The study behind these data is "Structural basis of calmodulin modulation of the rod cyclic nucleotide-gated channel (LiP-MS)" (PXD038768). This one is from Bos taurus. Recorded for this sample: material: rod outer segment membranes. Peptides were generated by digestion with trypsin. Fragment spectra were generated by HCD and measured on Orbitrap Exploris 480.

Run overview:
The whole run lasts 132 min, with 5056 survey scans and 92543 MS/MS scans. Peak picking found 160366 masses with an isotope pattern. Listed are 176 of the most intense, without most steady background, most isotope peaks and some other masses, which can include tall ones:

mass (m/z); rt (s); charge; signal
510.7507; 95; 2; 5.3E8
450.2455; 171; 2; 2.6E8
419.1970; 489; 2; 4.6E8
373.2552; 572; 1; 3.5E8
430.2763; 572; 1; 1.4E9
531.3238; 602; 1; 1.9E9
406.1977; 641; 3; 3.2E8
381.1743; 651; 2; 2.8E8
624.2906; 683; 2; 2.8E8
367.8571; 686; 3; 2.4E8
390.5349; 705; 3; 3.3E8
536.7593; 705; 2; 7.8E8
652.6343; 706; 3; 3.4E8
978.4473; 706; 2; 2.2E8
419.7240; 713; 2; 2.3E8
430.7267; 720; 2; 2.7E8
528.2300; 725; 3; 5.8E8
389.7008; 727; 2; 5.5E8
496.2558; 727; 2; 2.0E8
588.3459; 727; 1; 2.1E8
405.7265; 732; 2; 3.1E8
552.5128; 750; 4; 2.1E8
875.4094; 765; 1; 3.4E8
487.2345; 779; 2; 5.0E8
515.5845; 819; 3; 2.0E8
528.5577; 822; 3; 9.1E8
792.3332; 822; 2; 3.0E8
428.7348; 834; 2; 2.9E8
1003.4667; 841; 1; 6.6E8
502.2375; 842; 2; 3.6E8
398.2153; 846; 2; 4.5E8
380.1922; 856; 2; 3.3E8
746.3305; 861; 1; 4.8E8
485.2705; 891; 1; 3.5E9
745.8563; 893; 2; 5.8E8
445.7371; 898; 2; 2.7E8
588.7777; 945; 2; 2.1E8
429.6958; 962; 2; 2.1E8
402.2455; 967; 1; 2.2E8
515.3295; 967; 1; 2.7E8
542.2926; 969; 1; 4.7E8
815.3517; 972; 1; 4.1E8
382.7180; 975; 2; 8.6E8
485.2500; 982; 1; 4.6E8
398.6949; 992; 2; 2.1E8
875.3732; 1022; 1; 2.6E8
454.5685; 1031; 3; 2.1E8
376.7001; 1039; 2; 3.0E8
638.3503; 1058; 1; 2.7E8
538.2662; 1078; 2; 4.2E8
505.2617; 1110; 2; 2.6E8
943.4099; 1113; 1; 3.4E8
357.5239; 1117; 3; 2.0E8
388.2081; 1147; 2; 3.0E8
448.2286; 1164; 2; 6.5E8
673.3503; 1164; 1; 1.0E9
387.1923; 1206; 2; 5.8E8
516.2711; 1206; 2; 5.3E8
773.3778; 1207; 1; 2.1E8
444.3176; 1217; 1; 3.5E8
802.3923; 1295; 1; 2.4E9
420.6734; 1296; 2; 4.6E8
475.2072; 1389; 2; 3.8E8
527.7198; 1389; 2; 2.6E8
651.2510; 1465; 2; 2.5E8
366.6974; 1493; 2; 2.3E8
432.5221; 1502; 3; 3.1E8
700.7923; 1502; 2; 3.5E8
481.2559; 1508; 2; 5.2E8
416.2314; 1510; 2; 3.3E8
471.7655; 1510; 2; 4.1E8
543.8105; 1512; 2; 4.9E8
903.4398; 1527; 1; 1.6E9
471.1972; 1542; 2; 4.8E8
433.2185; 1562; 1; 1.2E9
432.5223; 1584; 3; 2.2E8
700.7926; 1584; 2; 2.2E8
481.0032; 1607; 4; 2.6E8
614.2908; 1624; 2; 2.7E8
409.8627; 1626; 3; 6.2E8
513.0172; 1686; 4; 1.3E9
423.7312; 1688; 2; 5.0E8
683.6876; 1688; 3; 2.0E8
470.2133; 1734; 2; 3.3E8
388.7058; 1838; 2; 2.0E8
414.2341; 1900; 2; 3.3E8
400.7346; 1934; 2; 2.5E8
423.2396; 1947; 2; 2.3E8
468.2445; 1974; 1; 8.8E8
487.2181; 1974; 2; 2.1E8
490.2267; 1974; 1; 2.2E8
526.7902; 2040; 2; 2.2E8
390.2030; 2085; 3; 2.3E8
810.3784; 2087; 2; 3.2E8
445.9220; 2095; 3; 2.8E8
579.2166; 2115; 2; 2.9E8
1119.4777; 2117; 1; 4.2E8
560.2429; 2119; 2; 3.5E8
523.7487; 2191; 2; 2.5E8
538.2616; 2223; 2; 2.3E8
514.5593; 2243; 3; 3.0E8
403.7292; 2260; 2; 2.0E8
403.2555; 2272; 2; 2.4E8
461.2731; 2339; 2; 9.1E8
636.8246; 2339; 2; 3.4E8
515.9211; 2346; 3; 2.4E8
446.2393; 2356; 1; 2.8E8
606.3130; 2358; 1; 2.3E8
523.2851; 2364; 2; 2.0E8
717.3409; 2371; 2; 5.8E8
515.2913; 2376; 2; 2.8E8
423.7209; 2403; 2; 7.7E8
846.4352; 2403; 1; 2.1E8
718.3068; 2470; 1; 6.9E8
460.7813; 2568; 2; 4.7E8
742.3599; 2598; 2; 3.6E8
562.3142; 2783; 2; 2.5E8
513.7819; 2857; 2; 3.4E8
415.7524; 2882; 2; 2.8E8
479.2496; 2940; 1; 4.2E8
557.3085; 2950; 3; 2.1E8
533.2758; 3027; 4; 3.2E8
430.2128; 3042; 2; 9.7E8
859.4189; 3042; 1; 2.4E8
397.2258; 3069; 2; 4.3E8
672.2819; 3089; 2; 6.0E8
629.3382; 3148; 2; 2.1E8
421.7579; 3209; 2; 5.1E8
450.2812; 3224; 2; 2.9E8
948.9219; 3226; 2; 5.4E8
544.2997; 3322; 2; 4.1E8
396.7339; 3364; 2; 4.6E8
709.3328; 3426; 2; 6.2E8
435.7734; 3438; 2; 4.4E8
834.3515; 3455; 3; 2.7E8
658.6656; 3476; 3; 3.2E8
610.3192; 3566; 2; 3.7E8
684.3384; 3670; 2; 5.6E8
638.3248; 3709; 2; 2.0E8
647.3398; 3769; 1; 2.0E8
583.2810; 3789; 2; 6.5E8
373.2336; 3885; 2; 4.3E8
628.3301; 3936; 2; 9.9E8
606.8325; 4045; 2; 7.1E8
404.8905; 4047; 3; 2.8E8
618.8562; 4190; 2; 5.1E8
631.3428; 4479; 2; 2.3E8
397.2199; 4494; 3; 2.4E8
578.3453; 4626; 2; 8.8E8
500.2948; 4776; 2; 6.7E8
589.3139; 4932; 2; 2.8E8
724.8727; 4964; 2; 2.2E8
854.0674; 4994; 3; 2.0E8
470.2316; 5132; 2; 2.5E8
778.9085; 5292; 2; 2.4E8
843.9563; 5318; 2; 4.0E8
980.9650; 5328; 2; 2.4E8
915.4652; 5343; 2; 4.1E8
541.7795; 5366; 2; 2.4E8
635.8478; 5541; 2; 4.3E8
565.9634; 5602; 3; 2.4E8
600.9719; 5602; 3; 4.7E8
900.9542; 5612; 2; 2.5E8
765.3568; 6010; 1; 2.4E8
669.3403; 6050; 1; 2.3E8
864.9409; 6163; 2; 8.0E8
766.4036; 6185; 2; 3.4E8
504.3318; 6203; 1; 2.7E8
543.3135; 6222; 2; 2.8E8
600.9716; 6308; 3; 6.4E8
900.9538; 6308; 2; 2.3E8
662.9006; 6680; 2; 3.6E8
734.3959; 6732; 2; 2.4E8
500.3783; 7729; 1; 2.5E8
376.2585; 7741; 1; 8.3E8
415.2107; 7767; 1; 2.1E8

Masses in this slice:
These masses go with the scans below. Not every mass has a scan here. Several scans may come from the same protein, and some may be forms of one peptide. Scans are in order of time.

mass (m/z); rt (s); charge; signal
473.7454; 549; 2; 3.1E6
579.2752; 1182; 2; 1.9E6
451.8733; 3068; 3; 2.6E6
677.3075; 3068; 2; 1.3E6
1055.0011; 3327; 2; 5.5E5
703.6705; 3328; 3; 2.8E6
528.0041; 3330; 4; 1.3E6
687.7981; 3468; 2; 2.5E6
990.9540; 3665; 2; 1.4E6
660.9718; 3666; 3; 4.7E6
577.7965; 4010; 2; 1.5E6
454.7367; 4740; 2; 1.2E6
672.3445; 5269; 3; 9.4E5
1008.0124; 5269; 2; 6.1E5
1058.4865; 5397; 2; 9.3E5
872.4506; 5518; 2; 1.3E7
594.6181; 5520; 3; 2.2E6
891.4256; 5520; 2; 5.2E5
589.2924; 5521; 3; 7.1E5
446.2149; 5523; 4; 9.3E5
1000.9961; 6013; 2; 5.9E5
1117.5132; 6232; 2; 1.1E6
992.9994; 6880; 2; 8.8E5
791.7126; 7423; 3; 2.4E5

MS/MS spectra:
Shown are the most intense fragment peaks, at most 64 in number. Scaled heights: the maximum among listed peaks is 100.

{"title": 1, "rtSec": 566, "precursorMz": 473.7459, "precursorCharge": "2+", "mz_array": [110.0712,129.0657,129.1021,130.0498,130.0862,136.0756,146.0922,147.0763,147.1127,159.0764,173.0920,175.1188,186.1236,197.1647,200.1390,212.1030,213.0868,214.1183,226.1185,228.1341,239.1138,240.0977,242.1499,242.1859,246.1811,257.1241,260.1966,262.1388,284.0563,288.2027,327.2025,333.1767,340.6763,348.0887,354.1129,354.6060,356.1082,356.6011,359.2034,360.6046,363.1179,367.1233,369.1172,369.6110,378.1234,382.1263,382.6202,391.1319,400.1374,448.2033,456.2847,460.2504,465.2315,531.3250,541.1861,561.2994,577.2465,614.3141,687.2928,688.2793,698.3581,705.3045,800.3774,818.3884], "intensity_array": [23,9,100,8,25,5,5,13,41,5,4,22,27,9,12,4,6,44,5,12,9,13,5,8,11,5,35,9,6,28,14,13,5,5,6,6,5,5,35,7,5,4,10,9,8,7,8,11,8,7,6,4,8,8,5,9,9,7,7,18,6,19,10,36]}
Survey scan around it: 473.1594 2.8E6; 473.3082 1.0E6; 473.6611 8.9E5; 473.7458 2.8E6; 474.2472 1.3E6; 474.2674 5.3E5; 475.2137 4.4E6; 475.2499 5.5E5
Assigned peaks: y1-H2O = 129.1021; y1 = 147.1127; y7 = 818.3884; y1-NH3 = 130.0862; y6 = 705.3045; y6-NH3 = 688.2793; y3 = 333.1767; b7 = 800.3774; y5 = 577.2465; y2 = 262.1388; b2 = 242.1859; parent-NH3++ = 465.2315; b5 = 614.3141; y6-H2O = 687.2928; y4 = 448.2033
Likeliest peptide: KLQEDADK (prob. 0.99)

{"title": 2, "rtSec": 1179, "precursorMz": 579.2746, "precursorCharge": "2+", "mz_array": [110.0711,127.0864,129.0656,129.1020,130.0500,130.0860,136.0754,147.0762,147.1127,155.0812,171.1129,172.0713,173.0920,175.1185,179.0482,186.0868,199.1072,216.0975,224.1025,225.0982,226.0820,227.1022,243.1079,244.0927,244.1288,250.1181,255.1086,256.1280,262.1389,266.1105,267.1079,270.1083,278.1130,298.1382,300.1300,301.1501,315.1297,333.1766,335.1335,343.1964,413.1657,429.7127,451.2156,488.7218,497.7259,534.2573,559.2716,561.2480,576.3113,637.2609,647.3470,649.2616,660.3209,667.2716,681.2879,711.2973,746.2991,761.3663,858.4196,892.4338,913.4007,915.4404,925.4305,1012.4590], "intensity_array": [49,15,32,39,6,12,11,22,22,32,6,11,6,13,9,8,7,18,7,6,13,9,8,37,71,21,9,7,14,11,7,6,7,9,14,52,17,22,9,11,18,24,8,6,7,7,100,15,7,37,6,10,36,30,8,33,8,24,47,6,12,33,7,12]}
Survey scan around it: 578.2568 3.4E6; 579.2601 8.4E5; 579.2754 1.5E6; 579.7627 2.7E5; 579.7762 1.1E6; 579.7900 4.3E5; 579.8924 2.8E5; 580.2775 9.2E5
Assigned peaks: y5 = 559.2716; y2-H2O = 244.1288; y8 = 858.4196; y1-H2O = 129.1020; y6 = 660.3209; y9 = 915.4404; b2 = 129.0656; int(GP) = 155.0812; y8++ = 429.7127; y7 = 761.3663; y3 = 333.1766; y1 = 147.1127; int(PEAD) = 413.1657; int(GP-CO) = 127.0864; y2 = 262.1389; b4 = 300.1300; b3-NH3 = 226.0820; y1-NH3 = 130.0860; y10-NH3 = 1012.4590; int(NG) = 172.0713; int(PEA) = 298.1382; int(PE) = 227.1022; b3 = 243.1079; int(AN) = 186.0868; int(PT) = 199.1072; int(GPT) = 256.1280; b3-H2O = 225.0982; int(PT-CO) = 171.1129
Likeliest peptide: GANGPTTPEADK (prob. 0.99)

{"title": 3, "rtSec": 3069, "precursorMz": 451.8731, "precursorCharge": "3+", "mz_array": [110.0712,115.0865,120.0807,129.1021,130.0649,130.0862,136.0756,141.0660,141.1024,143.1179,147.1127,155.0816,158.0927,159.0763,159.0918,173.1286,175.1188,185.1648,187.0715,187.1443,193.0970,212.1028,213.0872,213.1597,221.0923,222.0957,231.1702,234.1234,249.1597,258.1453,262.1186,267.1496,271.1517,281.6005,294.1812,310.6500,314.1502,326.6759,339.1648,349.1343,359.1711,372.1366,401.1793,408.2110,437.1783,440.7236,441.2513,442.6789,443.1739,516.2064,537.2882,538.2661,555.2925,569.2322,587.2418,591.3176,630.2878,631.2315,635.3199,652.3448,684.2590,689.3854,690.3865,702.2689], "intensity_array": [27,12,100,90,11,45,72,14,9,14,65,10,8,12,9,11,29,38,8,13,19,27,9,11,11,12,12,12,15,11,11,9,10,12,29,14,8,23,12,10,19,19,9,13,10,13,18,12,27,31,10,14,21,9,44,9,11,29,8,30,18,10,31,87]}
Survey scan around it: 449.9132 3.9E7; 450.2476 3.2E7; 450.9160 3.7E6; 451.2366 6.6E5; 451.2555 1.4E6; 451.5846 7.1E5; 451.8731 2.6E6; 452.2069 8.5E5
Assigned peaks: Imm-F = 120.0807; y1-H2O = 129.1021; b6 = 702.2689; y1 = 147.1127; y1-NH3 = 130.0862; b5 = 587.2418; int(DRED) = 516.2064; y5 = 652.3448; y2 = 294.1812; y5++ = 326.6759; y4 = 555.2925; int(PNF) = 359.1711; y3 = 441.2513; b6-H2O = 684.2590; y4-NH3 = 538.2661; a2 = 159.0763; b5-H2O = 569.2322; int(DRE) = 401.1793; b2 = 187.0715; y5-NH3 = 635.3199
Likeliest peptide: ADREDDPNFFK (prob. 0.99)

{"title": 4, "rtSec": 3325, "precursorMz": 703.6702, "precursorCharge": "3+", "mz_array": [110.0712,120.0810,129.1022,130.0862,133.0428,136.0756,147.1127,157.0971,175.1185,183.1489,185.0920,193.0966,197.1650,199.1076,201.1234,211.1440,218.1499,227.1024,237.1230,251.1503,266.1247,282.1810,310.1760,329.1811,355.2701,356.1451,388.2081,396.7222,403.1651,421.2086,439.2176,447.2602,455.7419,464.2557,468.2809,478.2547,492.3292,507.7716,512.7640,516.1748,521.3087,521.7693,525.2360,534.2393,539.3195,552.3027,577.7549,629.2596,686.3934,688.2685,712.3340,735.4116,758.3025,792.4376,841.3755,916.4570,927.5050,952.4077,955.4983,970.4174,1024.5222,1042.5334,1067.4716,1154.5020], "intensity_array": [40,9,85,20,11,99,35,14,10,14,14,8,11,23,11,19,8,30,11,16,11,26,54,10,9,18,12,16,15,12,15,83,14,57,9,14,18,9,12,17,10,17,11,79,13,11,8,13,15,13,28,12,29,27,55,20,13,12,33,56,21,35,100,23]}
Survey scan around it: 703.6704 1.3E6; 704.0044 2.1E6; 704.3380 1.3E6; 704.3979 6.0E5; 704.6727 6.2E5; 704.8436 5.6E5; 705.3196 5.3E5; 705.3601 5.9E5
Assigned peaks: y8 = 1067.4716; Imm-Y = 136.0756; y1-H2O = 129.1022; y8++ = 534.2393; y7 = 970.4174; y6 = 841.3755; y2 = 310.1760; Imm-H = 110.0712; b9 = 1042.5334; y1 = 147.1127; b8 = 955.4983; int(PE) = 227.1024; int(PEEC(+57.02)LE) = 758.3025; y5 = 712.3340; b7 = 792.4376; y9 = 1154.5020; int(PE-CO) = 199.1076; b9-H2O = 1024.5222; y1-NH3 = 130.0862; int(PEE) = 356.1451; b4 = 492.3292; b9++ = 521.7693; int(PEEC(+57.02)) = 516.1748; int(IH) = 251.1503; b7++ = 396.7222; int(EC(+57.02)L) = 403.1651; y3 = 439.2176; b8++ = 478.2547; int(SP-CO) = 157.0971; int(SP) = 185.0920; int(PEEC(+57.02)L) = 629.2596; a8 = 927.5050; y7-H2O = 952.4077; y3-H2O = 421.2086; b7-NH3++ = 388.2081; b9-H2O++ = 512.7640; b6 = 735.4116; y4 = 552.3027; Imm-C(cam) = 133.0428; int(HQ) = 266.1247; y8-H2O++ = 525.2360; b3 = 355.2701; y9++ = 577.7549
Likeliest peptide: KIIHQDGYSPEEC(+57.02)LEYK (prob. 0.99)

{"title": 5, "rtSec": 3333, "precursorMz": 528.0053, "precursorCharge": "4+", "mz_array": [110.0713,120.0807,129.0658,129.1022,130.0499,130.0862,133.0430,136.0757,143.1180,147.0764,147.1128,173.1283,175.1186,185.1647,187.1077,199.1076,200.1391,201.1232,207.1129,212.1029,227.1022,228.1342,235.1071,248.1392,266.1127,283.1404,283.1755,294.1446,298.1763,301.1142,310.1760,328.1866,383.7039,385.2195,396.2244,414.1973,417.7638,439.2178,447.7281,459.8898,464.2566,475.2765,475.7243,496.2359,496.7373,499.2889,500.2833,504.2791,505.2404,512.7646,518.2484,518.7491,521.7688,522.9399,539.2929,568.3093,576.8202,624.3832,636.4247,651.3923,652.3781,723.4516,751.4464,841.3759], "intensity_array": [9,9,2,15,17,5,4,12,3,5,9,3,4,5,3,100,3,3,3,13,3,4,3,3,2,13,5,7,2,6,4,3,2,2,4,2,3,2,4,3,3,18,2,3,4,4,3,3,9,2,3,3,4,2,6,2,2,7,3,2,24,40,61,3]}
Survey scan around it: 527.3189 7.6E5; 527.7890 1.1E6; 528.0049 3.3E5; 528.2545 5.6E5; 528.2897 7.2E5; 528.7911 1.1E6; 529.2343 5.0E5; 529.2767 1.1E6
The same neutral mass as scan 4, at another charge and at about the same time. The peaks in common include scan 4's b9++, y1, y2, y3 and y6.
Assigned peaks: y1-H2O = 129.1022; Imm-Y = 136.0757; Imm-H = 110.0713; y1 = 147.1128; y1-NH3 = 130.0862; y2-NH3++ = 147.0764; y2 = 310.1760; Imm-C(cam) = 133.0430; b9++ = 521.7688; y6 = 841.3759; y3 = 439.2178; b9-H2O++ = 512.7646
Likeliest peptide: KIIHQDGYSPEEC(+57.02)LEYK (prob. 0.80)

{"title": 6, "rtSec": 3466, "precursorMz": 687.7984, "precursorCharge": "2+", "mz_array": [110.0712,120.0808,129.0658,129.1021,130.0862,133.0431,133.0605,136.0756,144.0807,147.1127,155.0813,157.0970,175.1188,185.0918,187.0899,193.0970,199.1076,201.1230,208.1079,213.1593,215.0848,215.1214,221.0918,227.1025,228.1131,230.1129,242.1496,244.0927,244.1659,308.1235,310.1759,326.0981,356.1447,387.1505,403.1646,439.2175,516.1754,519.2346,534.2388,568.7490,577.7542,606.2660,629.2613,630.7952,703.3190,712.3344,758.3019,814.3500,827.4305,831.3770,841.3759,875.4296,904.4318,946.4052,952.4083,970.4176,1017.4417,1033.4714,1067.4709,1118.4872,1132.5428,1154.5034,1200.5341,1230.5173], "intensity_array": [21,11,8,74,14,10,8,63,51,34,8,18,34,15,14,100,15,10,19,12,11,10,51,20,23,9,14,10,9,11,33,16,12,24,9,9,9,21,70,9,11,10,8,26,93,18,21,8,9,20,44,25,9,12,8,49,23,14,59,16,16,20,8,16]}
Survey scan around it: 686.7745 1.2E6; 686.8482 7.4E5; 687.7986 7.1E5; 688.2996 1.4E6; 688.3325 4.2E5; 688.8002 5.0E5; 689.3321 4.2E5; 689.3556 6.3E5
Relative to scan 4, this peptide measures about 734.41 Da lighter. The peaks in common include that scan's y3, y5, y6, y7, y8, y8++, y9 and y9++. Moved by the same mass: that scan's b8 to 221.0918 (b2 here), b9 to 308.1235 (b3 here).
Assigned peaks: a2 = 193.0970; y1-H2O = 129.1021; y8++ = 534.2388; Imm-Y = 136.0756; y8 = 1067.4709; b2 = 221.0918; y7 = 970.4176; y6 = 841.3759; y1 = 147.1127; y2 = 310.1759; int(PEEC(+57.02)LE) = 758.3019; y9 = 1154.5034; int(PE) = 227.1025; y5 = 712.3344; int(SP-CO) = 157.0970; int(SP) = 185.0918; int(PE-CO) = 199.1076; y1-NH3 = 130.0862; int(PEE) = 356.1447; b3 = 308.1235; y9++ = 577.7542; Imm-C(cam) = 133.0431; y3 = 439.2175; y9-H2O++ = 568.7490; int(EC(+57.02)L) = 403.1646; int(PEEC(+57.02)) = 516.1754; int(PEEC(+57.02)L) = 629.2613; y7-H2O = 952.4083
Likeliest peptide: GYSPEEC(+57.02)LEYK (prob. 0.99)

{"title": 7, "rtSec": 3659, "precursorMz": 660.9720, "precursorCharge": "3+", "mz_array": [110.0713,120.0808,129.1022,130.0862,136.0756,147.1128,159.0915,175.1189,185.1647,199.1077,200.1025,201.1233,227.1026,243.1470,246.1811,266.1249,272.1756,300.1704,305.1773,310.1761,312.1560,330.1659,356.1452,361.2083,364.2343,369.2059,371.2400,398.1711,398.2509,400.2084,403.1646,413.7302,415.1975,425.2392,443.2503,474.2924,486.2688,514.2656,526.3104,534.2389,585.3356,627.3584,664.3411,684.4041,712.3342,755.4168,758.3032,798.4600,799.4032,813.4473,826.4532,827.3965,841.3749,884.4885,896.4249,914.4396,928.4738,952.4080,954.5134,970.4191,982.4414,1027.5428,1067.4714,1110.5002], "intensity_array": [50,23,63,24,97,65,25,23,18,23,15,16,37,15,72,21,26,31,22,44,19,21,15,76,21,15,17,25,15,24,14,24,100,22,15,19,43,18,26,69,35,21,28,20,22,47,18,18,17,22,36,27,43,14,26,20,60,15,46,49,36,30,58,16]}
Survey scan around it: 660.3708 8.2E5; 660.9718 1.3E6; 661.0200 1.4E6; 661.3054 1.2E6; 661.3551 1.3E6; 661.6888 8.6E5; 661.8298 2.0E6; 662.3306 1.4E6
Relative to scan 4, the neutral mass is about 128.09 Da lighter. The peaks in common include that scan's y1, y2, y5, y6, y7, y8 and y8++. Moved by the same mass: that scan's b4 to 364.2343 (b3 here), b7 to 664.3411 (b6 here), b8 to 827.3965 (b7 here), b9 to 914.4396 (b8 here).
Assigned peaks: Imm-Y = 136.0756; y8++ = 534.2389; y1 = 147.1128; y1-H2O = 129.1022; y8 = 1067.4714; Imm-H = 110.0713; y7 = 970.4191; y2 = 310.1761; y6 = 841.3749; b6 = 664.3411; b7 = 827.3965; b8-H2O = 896.4249; y1-NH3 = 130.0862; y5 = 712.3342; b3 = 364.2343; b8 = 914.4396; int(PEEC(+57.02)LE) = 758.3032; int(PEE) = 356.1452; y7-H2O = 952.4080; int(EC(+57.02)L) = 403.1646
Likeliest peptide: IIHQDGYSPEEC(+57.02)LEYK (prob. 0.99)

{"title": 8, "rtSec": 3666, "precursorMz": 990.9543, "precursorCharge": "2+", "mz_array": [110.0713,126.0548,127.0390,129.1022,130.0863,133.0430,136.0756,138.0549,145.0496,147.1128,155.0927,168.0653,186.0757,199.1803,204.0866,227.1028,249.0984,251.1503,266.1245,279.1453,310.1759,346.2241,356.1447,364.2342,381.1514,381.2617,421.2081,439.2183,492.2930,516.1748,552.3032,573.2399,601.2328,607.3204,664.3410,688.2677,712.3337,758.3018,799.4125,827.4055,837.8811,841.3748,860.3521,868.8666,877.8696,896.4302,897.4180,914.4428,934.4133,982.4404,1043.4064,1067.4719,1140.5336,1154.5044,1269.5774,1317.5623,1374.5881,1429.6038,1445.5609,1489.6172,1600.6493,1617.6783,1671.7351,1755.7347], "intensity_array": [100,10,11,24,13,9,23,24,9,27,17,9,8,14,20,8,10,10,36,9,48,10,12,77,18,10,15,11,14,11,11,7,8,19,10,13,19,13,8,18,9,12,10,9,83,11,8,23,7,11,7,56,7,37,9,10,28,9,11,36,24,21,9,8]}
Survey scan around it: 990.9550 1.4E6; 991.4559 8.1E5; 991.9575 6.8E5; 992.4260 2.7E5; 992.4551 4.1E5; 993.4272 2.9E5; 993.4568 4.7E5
The same neutral mass as scan 7, at another charge and at about the same time. Shared peaks include scan 7's b6, b7, b8, y1, y2, y5, y6 and y8.
Assigned peaks: Imm-H = 110.0713; y14++ = 877.8696; b3 = 364.2342; y8 = 1067.4719; y2 = 310.1759; y9 = 1154.5044; y12 = 1489.6172; int(HQ) = 266.1245; y11 = 1374.5881; y1 = 147.1128; y13-NH3 = 1600.6493; y1-H2O = 129.1022; b8 = 914.4428; Imm-Y = 136.0756; y13 = 1617.6783; y5 = 712.3337; b5 = 607.3204; b7 = 827.4055; int(HQD) = 381.1514; y3-H2O = 421.2081; b4 = 492.2930; a2 = 199.1803; y1-NH3 = 130.0863; int(PEEC(+57.02)LE) = 758.3018; int(PEE) = 356.1447; y6 = 841.3748; y3 = 439.2183; int(PEEC(+57.02)) = 516.1748; b8-H2O = 896.4302; y4 = 552.3032; parent-NH3++ = 982.4404; y10 = 1317.5623; b6 = 664.3410; int(IH) = 251.1503; b3-H2O = 346.2241; b12 = 1429.6038; b14 = 1671.7351; y14-H2O++ = 868.8666; b11 = 1269.5774; Imm-C(cam) = 133.0430; b8-NH3 = 897.4180; int(PE) = 227.1028; a7 = 799.4125; y15++ = 934.4133; b10 = 1140.5336
Likeliest peptide: IIHQDGYSPEEC(+57.02)LEYK (prob. 0.99)

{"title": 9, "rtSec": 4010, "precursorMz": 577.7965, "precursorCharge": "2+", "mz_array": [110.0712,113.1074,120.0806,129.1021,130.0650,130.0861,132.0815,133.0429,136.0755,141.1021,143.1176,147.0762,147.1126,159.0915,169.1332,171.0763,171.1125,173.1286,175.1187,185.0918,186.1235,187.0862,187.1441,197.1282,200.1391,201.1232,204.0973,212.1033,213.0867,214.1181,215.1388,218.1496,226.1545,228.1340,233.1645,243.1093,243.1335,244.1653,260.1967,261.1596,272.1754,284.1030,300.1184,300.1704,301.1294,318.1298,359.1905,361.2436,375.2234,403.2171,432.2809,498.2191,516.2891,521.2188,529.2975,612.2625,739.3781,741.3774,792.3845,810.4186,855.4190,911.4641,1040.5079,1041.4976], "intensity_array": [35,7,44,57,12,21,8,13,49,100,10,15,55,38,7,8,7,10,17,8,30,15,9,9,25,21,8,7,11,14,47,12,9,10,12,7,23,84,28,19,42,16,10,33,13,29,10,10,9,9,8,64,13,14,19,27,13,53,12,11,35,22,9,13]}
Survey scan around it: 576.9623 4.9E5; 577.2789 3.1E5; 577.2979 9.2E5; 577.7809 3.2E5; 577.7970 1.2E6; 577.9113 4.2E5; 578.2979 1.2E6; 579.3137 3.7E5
Assigned peaks: y2 = 244.1653; int(PDGID) = 498.2191; y1-H2O = 129.1021; y1 = 147.1126; y7 = 741.3774; a2 = 272.1754; Imm-W = 159.0915; y8 = 855.4190; b2 = 300.1704; y1-NH3 = 130.0861; y5 = 529.2975; y9 = 1041.4976; y3 = 359.1905; y2-H2O = 226.1545
Likeliest peptide: IWNPDGIDPK (prob. 0.99)

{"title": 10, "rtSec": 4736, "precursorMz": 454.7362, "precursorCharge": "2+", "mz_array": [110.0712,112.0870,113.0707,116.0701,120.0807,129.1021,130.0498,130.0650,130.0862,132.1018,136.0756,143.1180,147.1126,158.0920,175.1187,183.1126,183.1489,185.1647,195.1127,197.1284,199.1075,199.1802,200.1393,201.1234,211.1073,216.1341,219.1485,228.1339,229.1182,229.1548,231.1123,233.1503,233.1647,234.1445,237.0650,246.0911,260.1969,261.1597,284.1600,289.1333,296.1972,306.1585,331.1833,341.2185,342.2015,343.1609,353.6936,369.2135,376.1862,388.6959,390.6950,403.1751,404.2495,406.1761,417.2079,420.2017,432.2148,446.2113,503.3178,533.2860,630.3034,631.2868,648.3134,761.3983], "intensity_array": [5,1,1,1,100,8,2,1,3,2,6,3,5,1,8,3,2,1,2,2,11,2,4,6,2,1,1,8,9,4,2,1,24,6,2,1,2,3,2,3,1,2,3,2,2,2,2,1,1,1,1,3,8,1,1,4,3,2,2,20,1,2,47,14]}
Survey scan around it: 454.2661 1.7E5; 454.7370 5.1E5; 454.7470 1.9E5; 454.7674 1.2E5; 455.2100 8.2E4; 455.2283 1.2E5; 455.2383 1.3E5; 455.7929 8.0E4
Assigned peaks: Imm-F = 120.0807; y5 = 648.3134; a2 = 233.1647; y4 = 533.2860; y6 = 761.3983; int(LD) = 229.1182; int(LN) = 228.1339; y1 = 175.1187; int(LD-CO) = 201.1234; y3 = 420.2017; int(LN-CO) = 200.1393; y3-NH3 = 403.1751; y2-NH3 = 289.1333; b2 = 261.1597; int(DLN) = 343.1609; y5-NH3 = 631.2868; int(LDL) = 342.2015; y2 = 306.1585; b3 = 376.1862; y1-NH3 = 158.0920; Imm-R-NH3 = 112.0870; int(NM) = 246.0911; y5-H2O = 630.3034
Likeliest peptide: FLDLNMR (prob. 0.99)

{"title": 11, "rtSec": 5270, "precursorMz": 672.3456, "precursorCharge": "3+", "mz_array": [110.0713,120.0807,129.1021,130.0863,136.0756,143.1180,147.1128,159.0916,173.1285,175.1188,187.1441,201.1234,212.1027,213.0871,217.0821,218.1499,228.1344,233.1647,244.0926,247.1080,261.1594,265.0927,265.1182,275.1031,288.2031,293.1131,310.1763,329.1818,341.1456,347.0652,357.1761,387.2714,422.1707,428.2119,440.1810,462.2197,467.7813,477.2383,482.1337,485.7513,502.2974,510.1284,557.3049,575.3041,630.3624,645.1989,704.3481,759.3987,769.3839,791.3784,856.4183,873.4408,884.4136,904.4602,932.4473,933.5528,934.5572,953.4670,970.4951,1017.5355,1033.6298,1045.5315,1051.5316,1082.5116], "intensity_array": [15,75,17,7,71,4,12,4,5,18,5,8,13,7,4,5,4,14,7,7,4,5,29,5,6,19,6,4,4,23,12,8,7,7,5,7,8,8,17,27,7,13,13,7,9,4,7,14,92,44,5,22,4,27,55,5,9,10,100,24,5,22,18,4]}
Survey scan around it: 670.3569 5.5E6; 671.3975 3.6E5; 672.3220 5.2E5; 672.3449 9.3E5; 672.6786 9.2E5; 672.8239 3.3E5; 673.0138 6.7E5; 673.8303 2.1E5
Assigned peaks: y8 = 970.4951; b7 = 769.3839; Imm-Y = 136.0756; b8 = 932.4473; y8++ = 485.7513; a9 = 1017.5355; y7 = 873.4408; b9 = 1045.5315; y1 = 175.1188; y6 = 759.3987; int(PN) = 212.1027; b5 = 557.3049; y8-NH3 = 953.4670; y5 = 630.3624; y3 = 387.2714; y8-NH3++ = 477.2383; y4 = 502.2974; int(NE) = 244.0926; int(PD) = 213.0871; y2 = 288.2031; y7-NH3 = 856.4183; int(PNE) = 341.1456
Likeliest peptide: DRITAPDYLPNEQDVLR (prob. 0.99)

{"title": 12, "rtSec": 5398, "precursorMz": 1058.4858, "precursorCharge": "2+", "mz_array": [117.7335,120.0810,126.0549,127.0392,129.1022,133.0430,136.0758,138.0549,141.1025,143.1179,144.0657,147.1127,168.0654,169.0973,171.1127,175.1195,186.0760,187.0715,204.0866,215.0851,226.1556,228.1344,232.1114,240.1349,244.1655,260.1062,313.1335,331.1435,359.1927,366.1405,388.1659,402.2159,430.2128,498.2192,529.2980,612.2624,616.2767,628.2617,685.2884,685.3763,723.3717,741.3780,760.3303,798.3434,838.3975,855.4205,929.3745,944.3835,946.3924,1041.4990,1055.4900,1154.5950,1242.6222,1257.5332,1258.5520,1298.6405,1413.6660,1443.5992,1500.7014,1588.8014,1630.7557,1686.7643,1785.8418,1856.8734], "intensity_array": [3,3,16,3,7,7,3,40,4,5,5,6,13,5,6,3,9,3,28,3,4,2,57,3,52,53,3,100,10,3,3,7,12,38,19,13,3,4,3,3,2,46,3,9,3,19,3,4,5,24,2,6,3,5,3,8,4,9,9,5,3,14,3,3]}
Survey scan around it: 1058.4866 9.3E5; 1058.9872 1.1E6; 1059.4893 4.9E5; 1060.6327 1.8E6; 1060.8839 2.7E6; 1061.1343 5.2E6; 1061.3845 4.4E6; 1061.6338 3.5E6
Compared with scan 9, this peptide measures about 961.38 Da heavier. The peaks in common include scan 9's y1, y2, y3, y5, y7, y8 and y9.
Assigned peaks: b3 = 331.1435; a2 = 232.1114; b2 = 260.1062; y2 = 244.1655; y7 = 741.3780; int(PDGID) = 498.2192; y9 = 1041.4990; y5 = 529.2980; y8 = 855.4205; y16 = 1686.7643; b4 = 430.2128; y3 = 359.1927; y14 = 1500.7014; y12 = 1298.6405; a4 = 402.2159; a1 = 133.0430; y1-H2O = 129.1022; y1 = 147.1127; y10 = 1154.5950; int(VA) = 171.1127; int(VA-CO) = 143.1179; y13 = 1413.6660; y2-H2O = 226.1556; b10-H2O = 944.3835; b6 = 616.2767; int(GE) = 187.0715; b3-H2O = 313.1335; y17 = 1785.8418; y18 = 1856.8734; y8-NH3 = 838.3975; int(AVG) = 228.1344; y7-H2O = 723.3717
Likeliest peptide: C(+57.02)VAVGESDGSIWNPDGIDPK (prob. 0.99)

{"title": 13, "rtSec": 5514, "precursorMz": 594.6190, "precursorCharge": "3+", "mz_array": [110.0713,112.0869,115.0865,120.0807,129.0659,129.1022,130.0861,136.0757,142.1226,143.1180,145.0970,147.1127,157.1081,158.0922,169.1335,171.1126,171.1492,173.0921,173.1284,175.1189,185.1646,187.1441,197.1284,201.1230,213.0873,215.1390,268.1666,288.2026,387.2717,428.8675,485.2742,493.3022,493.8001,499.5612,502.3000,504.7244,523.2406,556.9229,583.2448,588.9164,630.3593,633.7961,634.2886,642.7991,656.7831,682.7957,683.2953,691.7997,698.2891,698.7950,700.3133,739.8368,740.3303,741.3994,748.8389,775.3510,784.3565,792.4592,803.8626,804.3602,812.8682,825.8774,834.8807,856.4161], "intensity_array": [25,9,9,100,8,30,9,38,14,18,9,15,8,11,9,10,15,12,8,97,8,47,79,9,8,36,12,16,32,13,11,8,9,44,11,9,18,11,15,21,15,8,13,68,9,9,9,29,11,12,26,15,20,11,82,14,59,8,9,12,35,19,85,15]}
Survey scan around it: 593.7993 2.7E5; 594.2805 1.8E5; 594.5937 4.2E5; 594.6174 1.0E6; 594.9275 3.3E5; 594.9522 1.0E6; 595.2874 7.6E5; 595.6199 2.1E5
Compared with scan 11, this peptide measures about 233.18 Da lighter. Shared peaks include that scan's y1, y2, y3, y4 and y5.
Assigned peaks: y1 = 175.1189; y14++ = 834.8807; y12++ = 748.8389; b2-H2O = 197.1284; y10++ = 642.7991; y13++ = 784.3565; a2 = 187.1441; y12+++ = 499.5612; Imm-Y = 136.0757; b2 = 215.1390; y3 = 387.2717; y11-NH3++ = 691.7997; y11++ = 700.3133; y12-NH3++ = 740.3303; y14-H2O++ = 825.8774; y13+++ = 523.2406; y2 = 288.2026; y12-H2O++ = 739.8368; y5 = 630.3593; y13-H2O++ = 775.3510; y10-NH3++ = 634.2886; b3-H2O = 268.1666; int(TA) = 173.0921; y4 = 502.3000; y1-NH3 = 158.0922; y14+++ = 556.9229; y4-NH3 = 485.2742; y8++ = 504.7244; Imm-R-NH3 = 112.0869; int(TA-CO) = 145.0970; int(PD) = 213.0873; y1-H2O = 157.1081; y10-H2O++ = 633.7961
Likeliest peptide: ITAPDYLPNEQDVLR plus a calcium ion in place of two protons (+37.947 Da), site not determined (prob. 0.90)

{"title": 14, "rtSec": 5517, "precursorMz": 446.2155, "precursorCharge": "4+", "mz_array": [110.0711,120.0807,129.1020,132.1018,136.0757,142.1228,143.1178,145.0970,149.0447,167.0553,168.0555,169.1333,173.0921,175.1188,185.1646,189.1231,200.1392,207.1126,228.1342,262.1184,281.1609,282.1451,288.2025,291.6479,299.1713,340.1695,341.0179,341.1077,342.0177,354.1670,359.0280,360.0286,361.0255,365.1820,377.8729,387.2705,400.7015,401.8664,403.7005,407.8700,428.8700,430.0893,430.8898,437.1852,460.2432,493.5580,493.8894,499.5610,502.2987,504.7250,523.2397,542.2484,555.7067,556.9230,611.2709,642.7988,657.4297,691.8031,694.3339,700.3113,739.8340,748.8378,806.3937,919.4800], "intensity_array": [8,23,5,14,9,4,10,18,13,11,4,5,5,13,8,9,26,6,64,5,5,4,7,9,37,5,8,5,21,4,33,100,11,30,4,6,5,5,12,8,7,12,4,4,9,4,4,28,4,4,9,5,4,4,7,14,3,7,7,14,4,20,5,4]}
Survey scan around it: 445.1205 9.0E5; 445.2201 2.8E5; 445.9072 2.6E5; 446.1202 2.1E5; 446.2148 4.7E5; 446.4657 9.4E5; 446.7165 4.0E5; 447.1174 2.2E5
Assigned peaks: y12++ = 748.8378; y11++ = 700.3113; y10++ = 642.7988; y1 = 175.1188; Imm-Y = 136.0757; y11-NH3++ = 691.8031; y2 = 288.2025; y3 = 387.2705; y8++ = 504.7250; y12-H2O++ = 739.8340; y4 = 502.2987
Likeliest peptide: ITAPDYLPNEQDVLR with a calcium ion in place of two protons (+37.947 Da); the site is not settled (prob. 0.40)

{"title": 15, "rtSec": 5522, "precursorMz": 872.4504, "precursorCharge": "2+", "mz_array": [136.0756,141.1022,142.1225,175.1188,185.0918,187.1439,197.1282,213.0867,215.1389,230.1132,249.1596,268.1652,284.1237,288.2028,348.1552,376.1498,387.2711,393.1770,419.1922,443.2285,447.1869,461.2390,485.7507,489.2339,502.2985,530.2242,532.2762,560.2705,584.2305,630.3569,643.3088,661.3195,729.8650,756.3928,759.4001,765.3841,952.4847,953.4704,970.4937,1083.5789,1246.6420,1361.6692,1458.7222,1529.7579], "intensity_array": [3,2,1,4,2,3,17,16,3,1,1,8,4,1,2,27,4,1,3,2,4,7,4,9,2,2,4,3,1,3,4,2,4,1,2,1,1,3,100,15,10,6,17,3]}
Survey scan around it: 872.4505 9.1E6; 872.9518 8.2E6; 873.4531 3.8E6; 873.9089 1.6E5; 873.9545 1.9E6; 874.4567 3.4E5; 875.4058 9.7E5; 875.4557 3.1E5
Against scan 13, the neutral mass is about 37.95 Da lighter. Recurring here: that scan's b2, y1, y2, y3, y4 and y5. Shifted by that mass, divided by the ion's charge: scan 13's y8++ to 485.7507, y12++ to 729.8650, y13++ to 765.3841.
Assigned peaks: y8 = 970.4937; int(PDY) = 376.1498; b2-H2O = 197.1282; y12 = 1458.7222; int(PD) = 213.0867; y9 = 1083.5789; y10 = 1246.6420; int(PDYL) = 489.2339; b3-H2O = 268.1652; y11 = 1361.6692; y12++ = 729.8650; b6-H2O = 643.3088; y3 = 387.2711; y8++ = 485.7507; y1 = 175.1188; int(APDY) = 447.1869; int(APD) = 284.1237; y8-NH3 = 953.4704; y5 = 630.3569; a2 = 187.1439; y13 = 1529.7579; b2 = 215.1389; Imm-Y = 136.0756; b6 = 661.3195; int(PD-CO) = 185.0918; y6 = 759.4001; y4 = 502.2985; y13++ = 765.3841; y2 = 288.2028; int(PNEQD) = 584.2305; b7-H2O = 756.3928; y8-H2O = 952.4847
Likeliest peptide: ITAPDYLPNEQDVLR (prob. 0.99)

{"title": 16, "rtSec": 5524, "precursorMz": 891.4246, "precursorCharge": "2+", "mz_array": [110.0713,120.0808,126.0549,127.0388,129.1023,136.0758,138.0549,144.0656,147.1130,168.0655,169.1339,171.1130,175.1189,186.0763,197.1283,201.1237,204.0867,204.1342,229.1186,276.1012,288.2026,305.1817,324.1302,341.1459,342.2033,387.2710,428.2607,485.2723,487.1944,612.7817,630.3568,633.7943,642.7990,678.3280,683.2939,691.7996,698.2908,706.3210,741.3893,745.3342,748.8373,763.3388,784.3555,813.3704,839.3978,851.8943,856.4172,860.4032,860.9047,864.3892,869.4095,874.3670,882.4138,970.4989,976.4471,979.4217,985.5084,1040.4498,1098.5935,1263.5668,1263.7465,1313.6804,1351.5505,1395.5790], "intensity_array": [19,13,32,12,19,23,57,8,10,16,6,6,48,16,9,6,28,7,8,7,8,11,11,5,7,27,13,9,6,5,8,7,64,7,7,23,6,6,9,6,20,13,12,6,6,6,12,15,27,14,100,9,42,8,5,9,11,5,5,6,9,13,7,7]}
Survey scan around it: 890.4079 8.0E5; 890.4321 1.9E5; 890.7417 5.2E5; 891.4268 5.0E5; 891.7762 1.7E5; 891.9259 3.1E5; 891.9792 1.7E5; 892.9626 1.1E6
Same neutral mass as scan 13, at another charge and at about the same time. A modification may sit on another residue here, which would move the fragments between the two sites. Shared peaks include that scan's y1, y2, y3, y5, y12++ and y13++.
Assigned peaks: y1 = 175.1189; parent-H2O++ = 882.4138; y3 = 387.2710; y11-NH3++ = 691.7996; Imm-Y = 136.0758; y12++ = 748.8373; y7-NH3 = 856.4172; y13++ = 784.3555; y4-NH3 = 485.2723; b2-H2O = 197.1283; y6-H2O = 741.3893; y2 = 288.2026; y5 = 630.3568; y8 = 970.4989; b12 = 1395.5790; int(PNEQDV) = 683.2939; int(PNE) = 341.1459
Likeliest peptide: ITAPDYLPNEQDVLR with a calcium ion in place of two protons (+37.947 Da); the site is not settled (prob. 0.90)

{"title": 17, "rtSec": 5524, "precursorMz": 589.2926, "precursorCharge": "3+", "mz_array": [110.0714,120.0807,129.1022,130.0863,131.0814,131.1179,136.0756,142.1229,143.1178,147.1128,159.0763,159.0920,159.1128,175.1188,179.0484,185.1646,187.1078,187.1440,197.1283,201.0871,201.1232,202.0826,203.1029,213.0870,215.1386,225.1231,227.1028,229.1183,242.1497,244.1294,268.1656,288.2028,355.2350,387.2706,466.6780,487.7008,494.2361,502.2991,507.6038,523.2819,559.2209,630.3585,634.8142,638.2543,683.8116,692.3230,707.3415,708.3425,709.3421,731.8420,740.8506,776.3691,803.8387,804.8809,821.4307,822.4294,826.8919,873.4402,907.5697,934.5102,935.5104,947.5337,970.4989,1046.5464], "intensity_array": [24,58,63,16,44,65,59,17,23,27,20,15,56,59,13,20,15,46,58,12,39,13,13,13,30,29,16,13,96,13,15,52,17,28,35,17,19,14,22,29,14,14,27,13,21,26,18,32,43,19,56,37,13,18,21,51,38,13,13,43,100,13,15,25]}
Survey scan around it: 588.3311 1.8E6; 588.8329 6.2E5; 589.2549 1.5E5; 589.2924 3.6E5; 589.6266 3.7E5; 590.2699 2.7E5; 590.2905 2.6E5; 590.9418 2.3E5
Assigned peaks: -
Likeliest peptide: unassigned

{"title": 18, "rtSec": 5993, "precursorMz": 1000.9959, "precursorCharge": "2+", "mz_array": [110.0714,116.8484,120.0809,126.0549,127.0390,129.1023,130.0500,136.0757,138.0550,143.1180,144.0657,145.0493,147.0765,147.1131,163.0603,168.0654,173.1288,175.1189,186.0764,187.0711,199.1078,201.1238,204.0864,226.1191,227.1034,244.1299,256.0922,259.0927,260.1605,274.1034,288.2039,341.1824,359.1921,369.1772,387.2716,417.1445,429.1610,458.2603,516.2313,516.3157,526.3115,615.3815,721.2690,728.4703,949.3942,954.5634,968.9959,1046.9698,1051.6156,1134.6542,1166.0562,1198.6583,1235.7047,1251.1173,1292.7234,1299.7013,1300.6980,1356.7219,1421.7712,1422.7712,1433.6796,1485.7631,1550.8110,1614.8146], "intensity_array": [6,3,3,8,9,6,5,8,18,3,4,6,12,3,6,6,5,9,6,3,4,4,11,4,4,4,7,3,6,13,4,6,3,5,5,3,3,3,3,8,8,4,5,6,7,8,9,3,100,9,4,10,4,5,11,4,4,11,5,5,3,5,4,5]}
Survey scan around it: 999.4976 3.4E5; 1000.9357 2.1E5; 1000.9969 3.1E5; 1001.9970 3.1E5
Assigned peaks: y9 = 1051.6156; b3 = 274.1034; y12-CH4SO = 1292.7234; y12 = 1356.7219; y10 = 1198.6583; y10-CH4SO = 1134.6542; y1 = 175.1189; parent-CH4SO++ = 968.9959; y9++ = 526.3115; y8 = 954.5634; y4 = 516.3157; b3-H2O = 256.0922; y6 = 728.4703; y14 = 1614.8146; y13-CH4SO isotope = 1422.7712; b4-H2O = 369.1772; int(SI-CO) = 173.1288; y3 = 387.2716; y13-CH4SO = 1421.7712; y13 = 1485.7631; y2 = 288.2039; int(PE-CO) = 199.1078; int(PE) = 227.1034; y14-CH4SO = 1550.8110; int(SI) = 201.1238; y11 isotope = 1300.6980; y5 = 615.3815; y11 = 1299.7013; y11-CH4SO = 1235.7047; int(EE) = 259.0927; b5 = 516.2313; b2 = 187.0711
Likeliest peptide: ADSIEEGTM(+15.99)PPELVEVIR (prob. 0.99)

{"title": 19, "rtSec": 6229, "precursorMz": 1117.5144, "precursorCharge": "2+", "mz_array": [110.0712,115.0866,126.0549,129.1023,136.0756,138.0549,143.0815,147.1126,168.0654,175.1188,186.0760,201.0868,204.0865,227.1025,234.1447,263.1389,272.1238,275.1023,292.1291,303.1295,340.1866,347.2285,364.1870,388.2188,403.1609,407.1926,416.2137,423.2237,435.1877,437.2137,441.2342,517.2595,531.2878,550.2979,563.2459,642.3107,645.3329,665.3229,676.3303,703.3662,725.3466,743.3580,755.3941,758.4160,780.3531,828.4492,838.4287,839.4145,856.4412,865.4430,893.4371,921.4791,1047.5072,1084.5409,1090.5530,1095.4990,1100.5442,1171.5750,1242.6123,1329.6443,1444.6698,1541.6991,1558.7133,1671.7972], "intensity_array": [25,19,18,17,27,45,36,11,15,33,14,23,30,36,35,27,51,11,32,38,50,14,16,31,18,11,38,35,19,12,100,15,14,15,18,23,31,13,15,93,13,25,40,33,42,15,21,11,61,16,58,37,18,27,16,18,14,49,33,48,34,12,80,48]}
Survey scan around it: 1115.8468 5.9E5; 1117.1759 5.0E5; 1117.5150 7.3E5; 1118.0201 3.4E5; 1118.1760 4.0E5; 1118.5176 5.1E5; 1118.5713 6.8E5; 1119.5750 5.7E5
Assigned peaks: y13 = 1558.7133; b3 = 272.1238; y9 = 1171.5750; y11 = 1329.6443; y14 = 1671.7972; y7 = 921.4791; b2 = 143.0815; y12 = 1444.6698; y6 = 758.4160; y10 = 1242.6123; y1 = 175.1188; y5 = 645.3329; Imm-Y = 136.0756; y8 = 1084.5409; b4 = 435.1877; a2 = 115.0866; b5 = 563.2459; b6 = 676.3303; y4 = 531.2878; y11++ = 665.3229; y13-NH3 = 1541.6991; a4 = 407.1926
Likeliest peptide: AAEYQLNDSASYYLNQLDR (prob. 0.90)

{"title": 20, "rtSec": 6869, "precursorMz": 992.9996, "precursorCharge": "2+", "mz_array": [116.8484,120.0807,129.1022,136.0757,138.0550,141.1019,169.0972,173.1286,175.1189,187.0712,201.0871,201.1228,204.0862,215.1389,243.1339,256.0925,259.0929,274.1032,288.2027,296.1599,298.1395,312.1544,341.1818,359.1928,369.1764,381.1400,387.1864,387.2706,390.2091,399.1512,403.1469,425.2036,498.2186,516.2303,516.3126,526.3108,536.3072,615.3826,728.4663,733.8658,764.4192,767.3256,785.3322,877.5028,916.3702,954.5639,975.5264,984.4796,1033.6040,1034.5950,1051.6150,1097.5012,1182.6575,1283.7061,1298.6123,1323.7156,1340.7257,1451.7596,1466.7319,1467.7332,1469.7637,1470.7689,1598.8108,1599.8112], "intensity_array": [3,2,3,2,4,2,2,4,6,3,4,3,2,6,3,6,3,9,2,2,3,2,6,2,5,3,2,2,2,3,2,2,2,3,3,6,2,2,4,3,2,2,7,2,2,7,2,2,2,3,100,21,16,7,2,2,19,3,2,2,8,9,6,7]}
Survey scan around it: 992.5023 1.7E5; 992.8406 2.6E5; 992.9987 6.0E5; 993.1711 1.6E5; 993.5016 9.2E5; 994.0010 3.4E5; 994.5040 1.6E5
Relative to scan 18, this peptide measures about 15.99 Da lighter. Recurring here: that scan's y2, y3, y4, y5, y6, y8, y9 and y9++. Moved by the same mass: scan 18's y10 to 1182.6575, y11 to 1283.7061, y12 to 1340.7257, y13 to 1469.7637, y14 to 1598.8108.
Assigned peaks: y9 = 1051.6150; y12 = 1340.7257; y10 = 1182.6575; y13 isotope = 1470.7689; b3 = 274.1032; y13 = 1469.7637; y8 = 954.5639; y11 = 1283.7061; y14 isotope = 1599.8112; b8-H2O = 785.3322; y9++ = 526.3108; y14 = 1598.8108; int(IE-CO) = 215.1389; b3-H2O = 256.0925; y1 = 175.1189; b4-H2O = 369.1764; y6 = 728.4663; int(SI-CO) = 173.1286; y4 = 516.3126; y9-NH3 = 1034.5950; b2 = 187.0712; int(SI) = 201.1228; y13-H2O = 1451.7596; int(IE) = 243.1339; int(EE) = 259.0929; b5 = 516.2303; y2 = 288.2027; b4 = 387.1864; y3 = 387.2706; y5 = 615.3826; b9-H2O = 916.3702; int(PPELV) = 536.3072; a4 = 359.1928; y9-H2O = 1033.6040; b5-H2O = 498.2186; parent-NH3++ = 984.4796
Likeliest peptide: ADSIEEGTMPPELVEVIR (prob. 0.99)

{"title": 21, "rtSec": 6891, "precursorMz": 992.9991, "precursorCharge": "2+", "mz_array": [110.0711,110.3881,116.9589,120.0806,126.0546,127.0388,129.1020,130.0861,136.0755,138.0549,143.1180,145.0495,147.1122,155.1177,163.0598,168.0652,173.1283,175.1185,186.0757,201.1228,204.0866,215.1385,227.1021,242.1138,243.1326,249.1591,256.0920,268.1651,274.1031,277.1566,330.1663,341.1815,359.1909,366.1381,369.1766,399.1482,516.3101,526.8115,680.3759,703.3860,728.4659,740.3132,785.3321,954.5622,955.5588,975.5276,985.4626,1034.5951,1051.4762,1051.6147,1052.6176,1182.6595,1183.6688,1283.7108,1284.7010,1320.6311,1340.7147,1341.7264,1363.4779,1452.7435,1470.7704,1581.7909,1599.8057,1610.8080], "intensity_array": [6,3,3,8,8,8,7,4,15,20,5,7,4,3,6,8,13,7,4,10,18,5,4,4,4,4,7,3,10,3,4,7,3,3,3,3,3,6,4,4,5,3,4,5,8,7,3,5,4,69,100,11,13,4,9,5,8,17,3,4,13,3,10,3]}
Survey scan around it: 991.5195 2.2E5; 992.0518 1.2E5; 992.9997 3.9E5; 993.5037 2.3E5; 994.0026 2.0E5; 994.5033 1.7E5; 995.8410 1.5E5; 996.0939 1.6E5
The same precursor as scan 20 and at about the same time. Shared peaks include scan 20's y1, y4, y6, y8, y9, y10, y11 and y12.
Assigned peaks: y9 = 1051.6147; y10 isotope = 1183.6688; y10 = 1182.6595; b3 = 274.1031; y12 = 1340.7147; y1 = 175.1185; b3-H2O = 256.0920; y8 = 954.5622; y9-NH3 = 1034.5951; y6 = 728.4659; b8-H2O = 785.3321; y11 = 1283.7108; y13-NH3 = 1452.7435; int(SIE) = 330.1663; y4 = 516.3101; b4-H2O = 369.1766; y14-NH3 = 1581.7909
Likeliest peptide: ADSIEEGTMPPELVEVIR (prob. 0.99)

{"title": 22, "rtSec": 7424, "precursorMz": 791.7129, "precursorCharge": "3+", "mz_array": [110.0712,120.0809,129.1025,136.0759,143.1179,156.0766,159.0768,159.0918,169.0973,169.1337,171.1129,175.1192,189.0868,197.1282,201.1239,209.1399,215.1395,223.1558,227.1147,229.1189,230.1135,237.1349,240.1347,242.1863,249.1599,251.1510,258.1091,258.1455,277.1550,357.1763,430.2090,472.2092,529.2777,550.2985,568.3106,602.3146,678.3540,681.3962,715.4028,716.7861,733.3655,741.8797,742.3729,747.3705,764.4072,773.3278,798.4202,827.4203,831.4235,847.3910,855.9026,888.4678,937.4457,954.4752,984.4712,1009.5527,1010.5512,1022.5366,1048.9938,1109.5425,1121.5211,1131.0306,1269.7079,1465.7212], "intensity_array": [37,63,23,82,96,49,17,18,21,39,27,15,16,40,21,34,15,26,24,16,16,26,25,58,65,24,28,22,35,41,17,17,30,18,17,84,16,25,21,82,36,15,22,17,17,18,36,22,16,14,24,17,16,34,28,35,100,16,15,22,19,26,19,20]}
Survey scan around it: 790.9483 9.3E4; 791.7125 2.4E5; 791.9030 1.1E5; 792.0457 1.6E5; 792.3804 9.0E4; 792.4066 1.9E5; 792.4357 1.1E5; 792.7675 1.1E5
Assigned peaks: y6 = 602.3146; Imm-Y = 136.0759; a2 = 249.1599; b2 = 277.1550; y18++ = 984.4712; int(PAA) = 240.1347; y15++ = 855.9026; y1-H2O = 129.1025; y2-H2O = 258.1455; y7 = 715.4028; y20-H2O++ = 1121.5211; int(AAS) = 230.1135; y19++ = 1048.9938; y15-NH3++ = 847.3910
Likeliest peptide: IYEGSILEVDC(+57.02)DILIPAASEK and a calcium ion in place of two protons (+37.947 Da), position not fixed by the fragments (prob. 0.40)

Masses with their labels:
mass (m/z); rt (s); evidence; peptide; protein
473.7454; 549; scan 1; KLQEDADK; GNAT2
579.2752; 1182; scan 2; GANGPTTPEADK; GLUD1
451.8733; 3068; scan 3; ADREDDPNFFK; GLUD1
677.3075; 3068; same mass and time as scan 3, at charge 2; ADREDDPNFFK; GLUD1
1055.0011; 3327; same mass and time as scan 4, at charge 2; KIIHQDGYSPEEC(+57.02)LEYK; GNAT2
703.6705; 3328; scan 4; KIIHQDGYSPEEC(+57.02)LEYK; GNAT2
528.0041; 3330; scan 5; KIIHQDGYSPEEC(+57.02)LEYK (uncertain); GNAT2, if the peptide is right
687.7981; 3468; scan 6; GYSPEEC(+57.02)LEYK; GNAT2
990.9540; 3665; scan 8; IIHQDGYSPEEC(+57.02)LEYK; GNAT2
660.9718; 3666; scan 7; IIHQDGYSPEEC(+57.02)LEYK; GNAT2
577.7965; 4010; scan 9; IWNPDGIDPK; GLUD1
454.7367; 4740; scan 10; FLDLNMR; GNAT2
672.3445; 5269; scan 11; DRITAPDYLPNEQDVLR; GNAT2
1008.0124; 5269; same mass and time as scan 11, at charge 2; DRITAPDYLPNEQDVLR; GNAT2
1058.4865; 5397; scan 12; C(+57.02)VAVGESDGSIWNPDGIDPK; a variant or close relative of GLUD1
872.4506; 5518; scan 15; ITAPDYLPNEQDVLR; GNAT2
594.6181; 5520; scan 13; ITAPDYLPNEQDVLR with a calcium ion in place of two protons (+37.947 Da); the site is not settled; GNAT2
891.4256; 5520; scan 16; ITAPDYLPNEQDVLR, carrying a calcium ion in place of two protons (+37.947 Da) at an undetermined site; GNAT2
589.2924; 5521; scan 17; not assigned; -
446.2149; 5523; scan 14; ITAPDYLPNEQDVLR plus a calcium ion in place of two protons (+37.947 Da), site not determined (only a guess); GNAT2, if the peptide is right
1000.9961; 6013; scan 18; ADSIEEGTM(+15.99)PPELVEVIR; GNAT2
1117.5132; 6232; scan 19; AAEYQLNDSASYYLNQLDR; GNAT2
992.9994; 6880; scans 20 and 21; ADSIEEGTMPPELVEVIR; GNAT2
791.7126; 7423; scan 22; IYEGSILEVDC(+57.02)DILIPAASEK + a calcium ion in place of two protons (+37.947 Da) (site open) (only a guess); GLUD1, if the peptide is right

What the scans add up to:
- Scans 1, 4, 6, 7, 8, 10, 11, 13, 15, 16, 18, 19, 20 and 21: 9 peptides of Guanine nucleotide-binding protein G(t) subunit alpha-2 (GNAT2, P04696). These scans cover residues 22-29, 54-70, 111-128, 143-176 and 307-313 of its 354 residues. Scans 5 and 14 may belong here too.
- Scans 2, 3, 9 and 12: 4 peptides of Glutamate dehydrogenase 1, mitochondrial (GLUD1, P00366) or of its close relatives. Scan 22 may belong here too.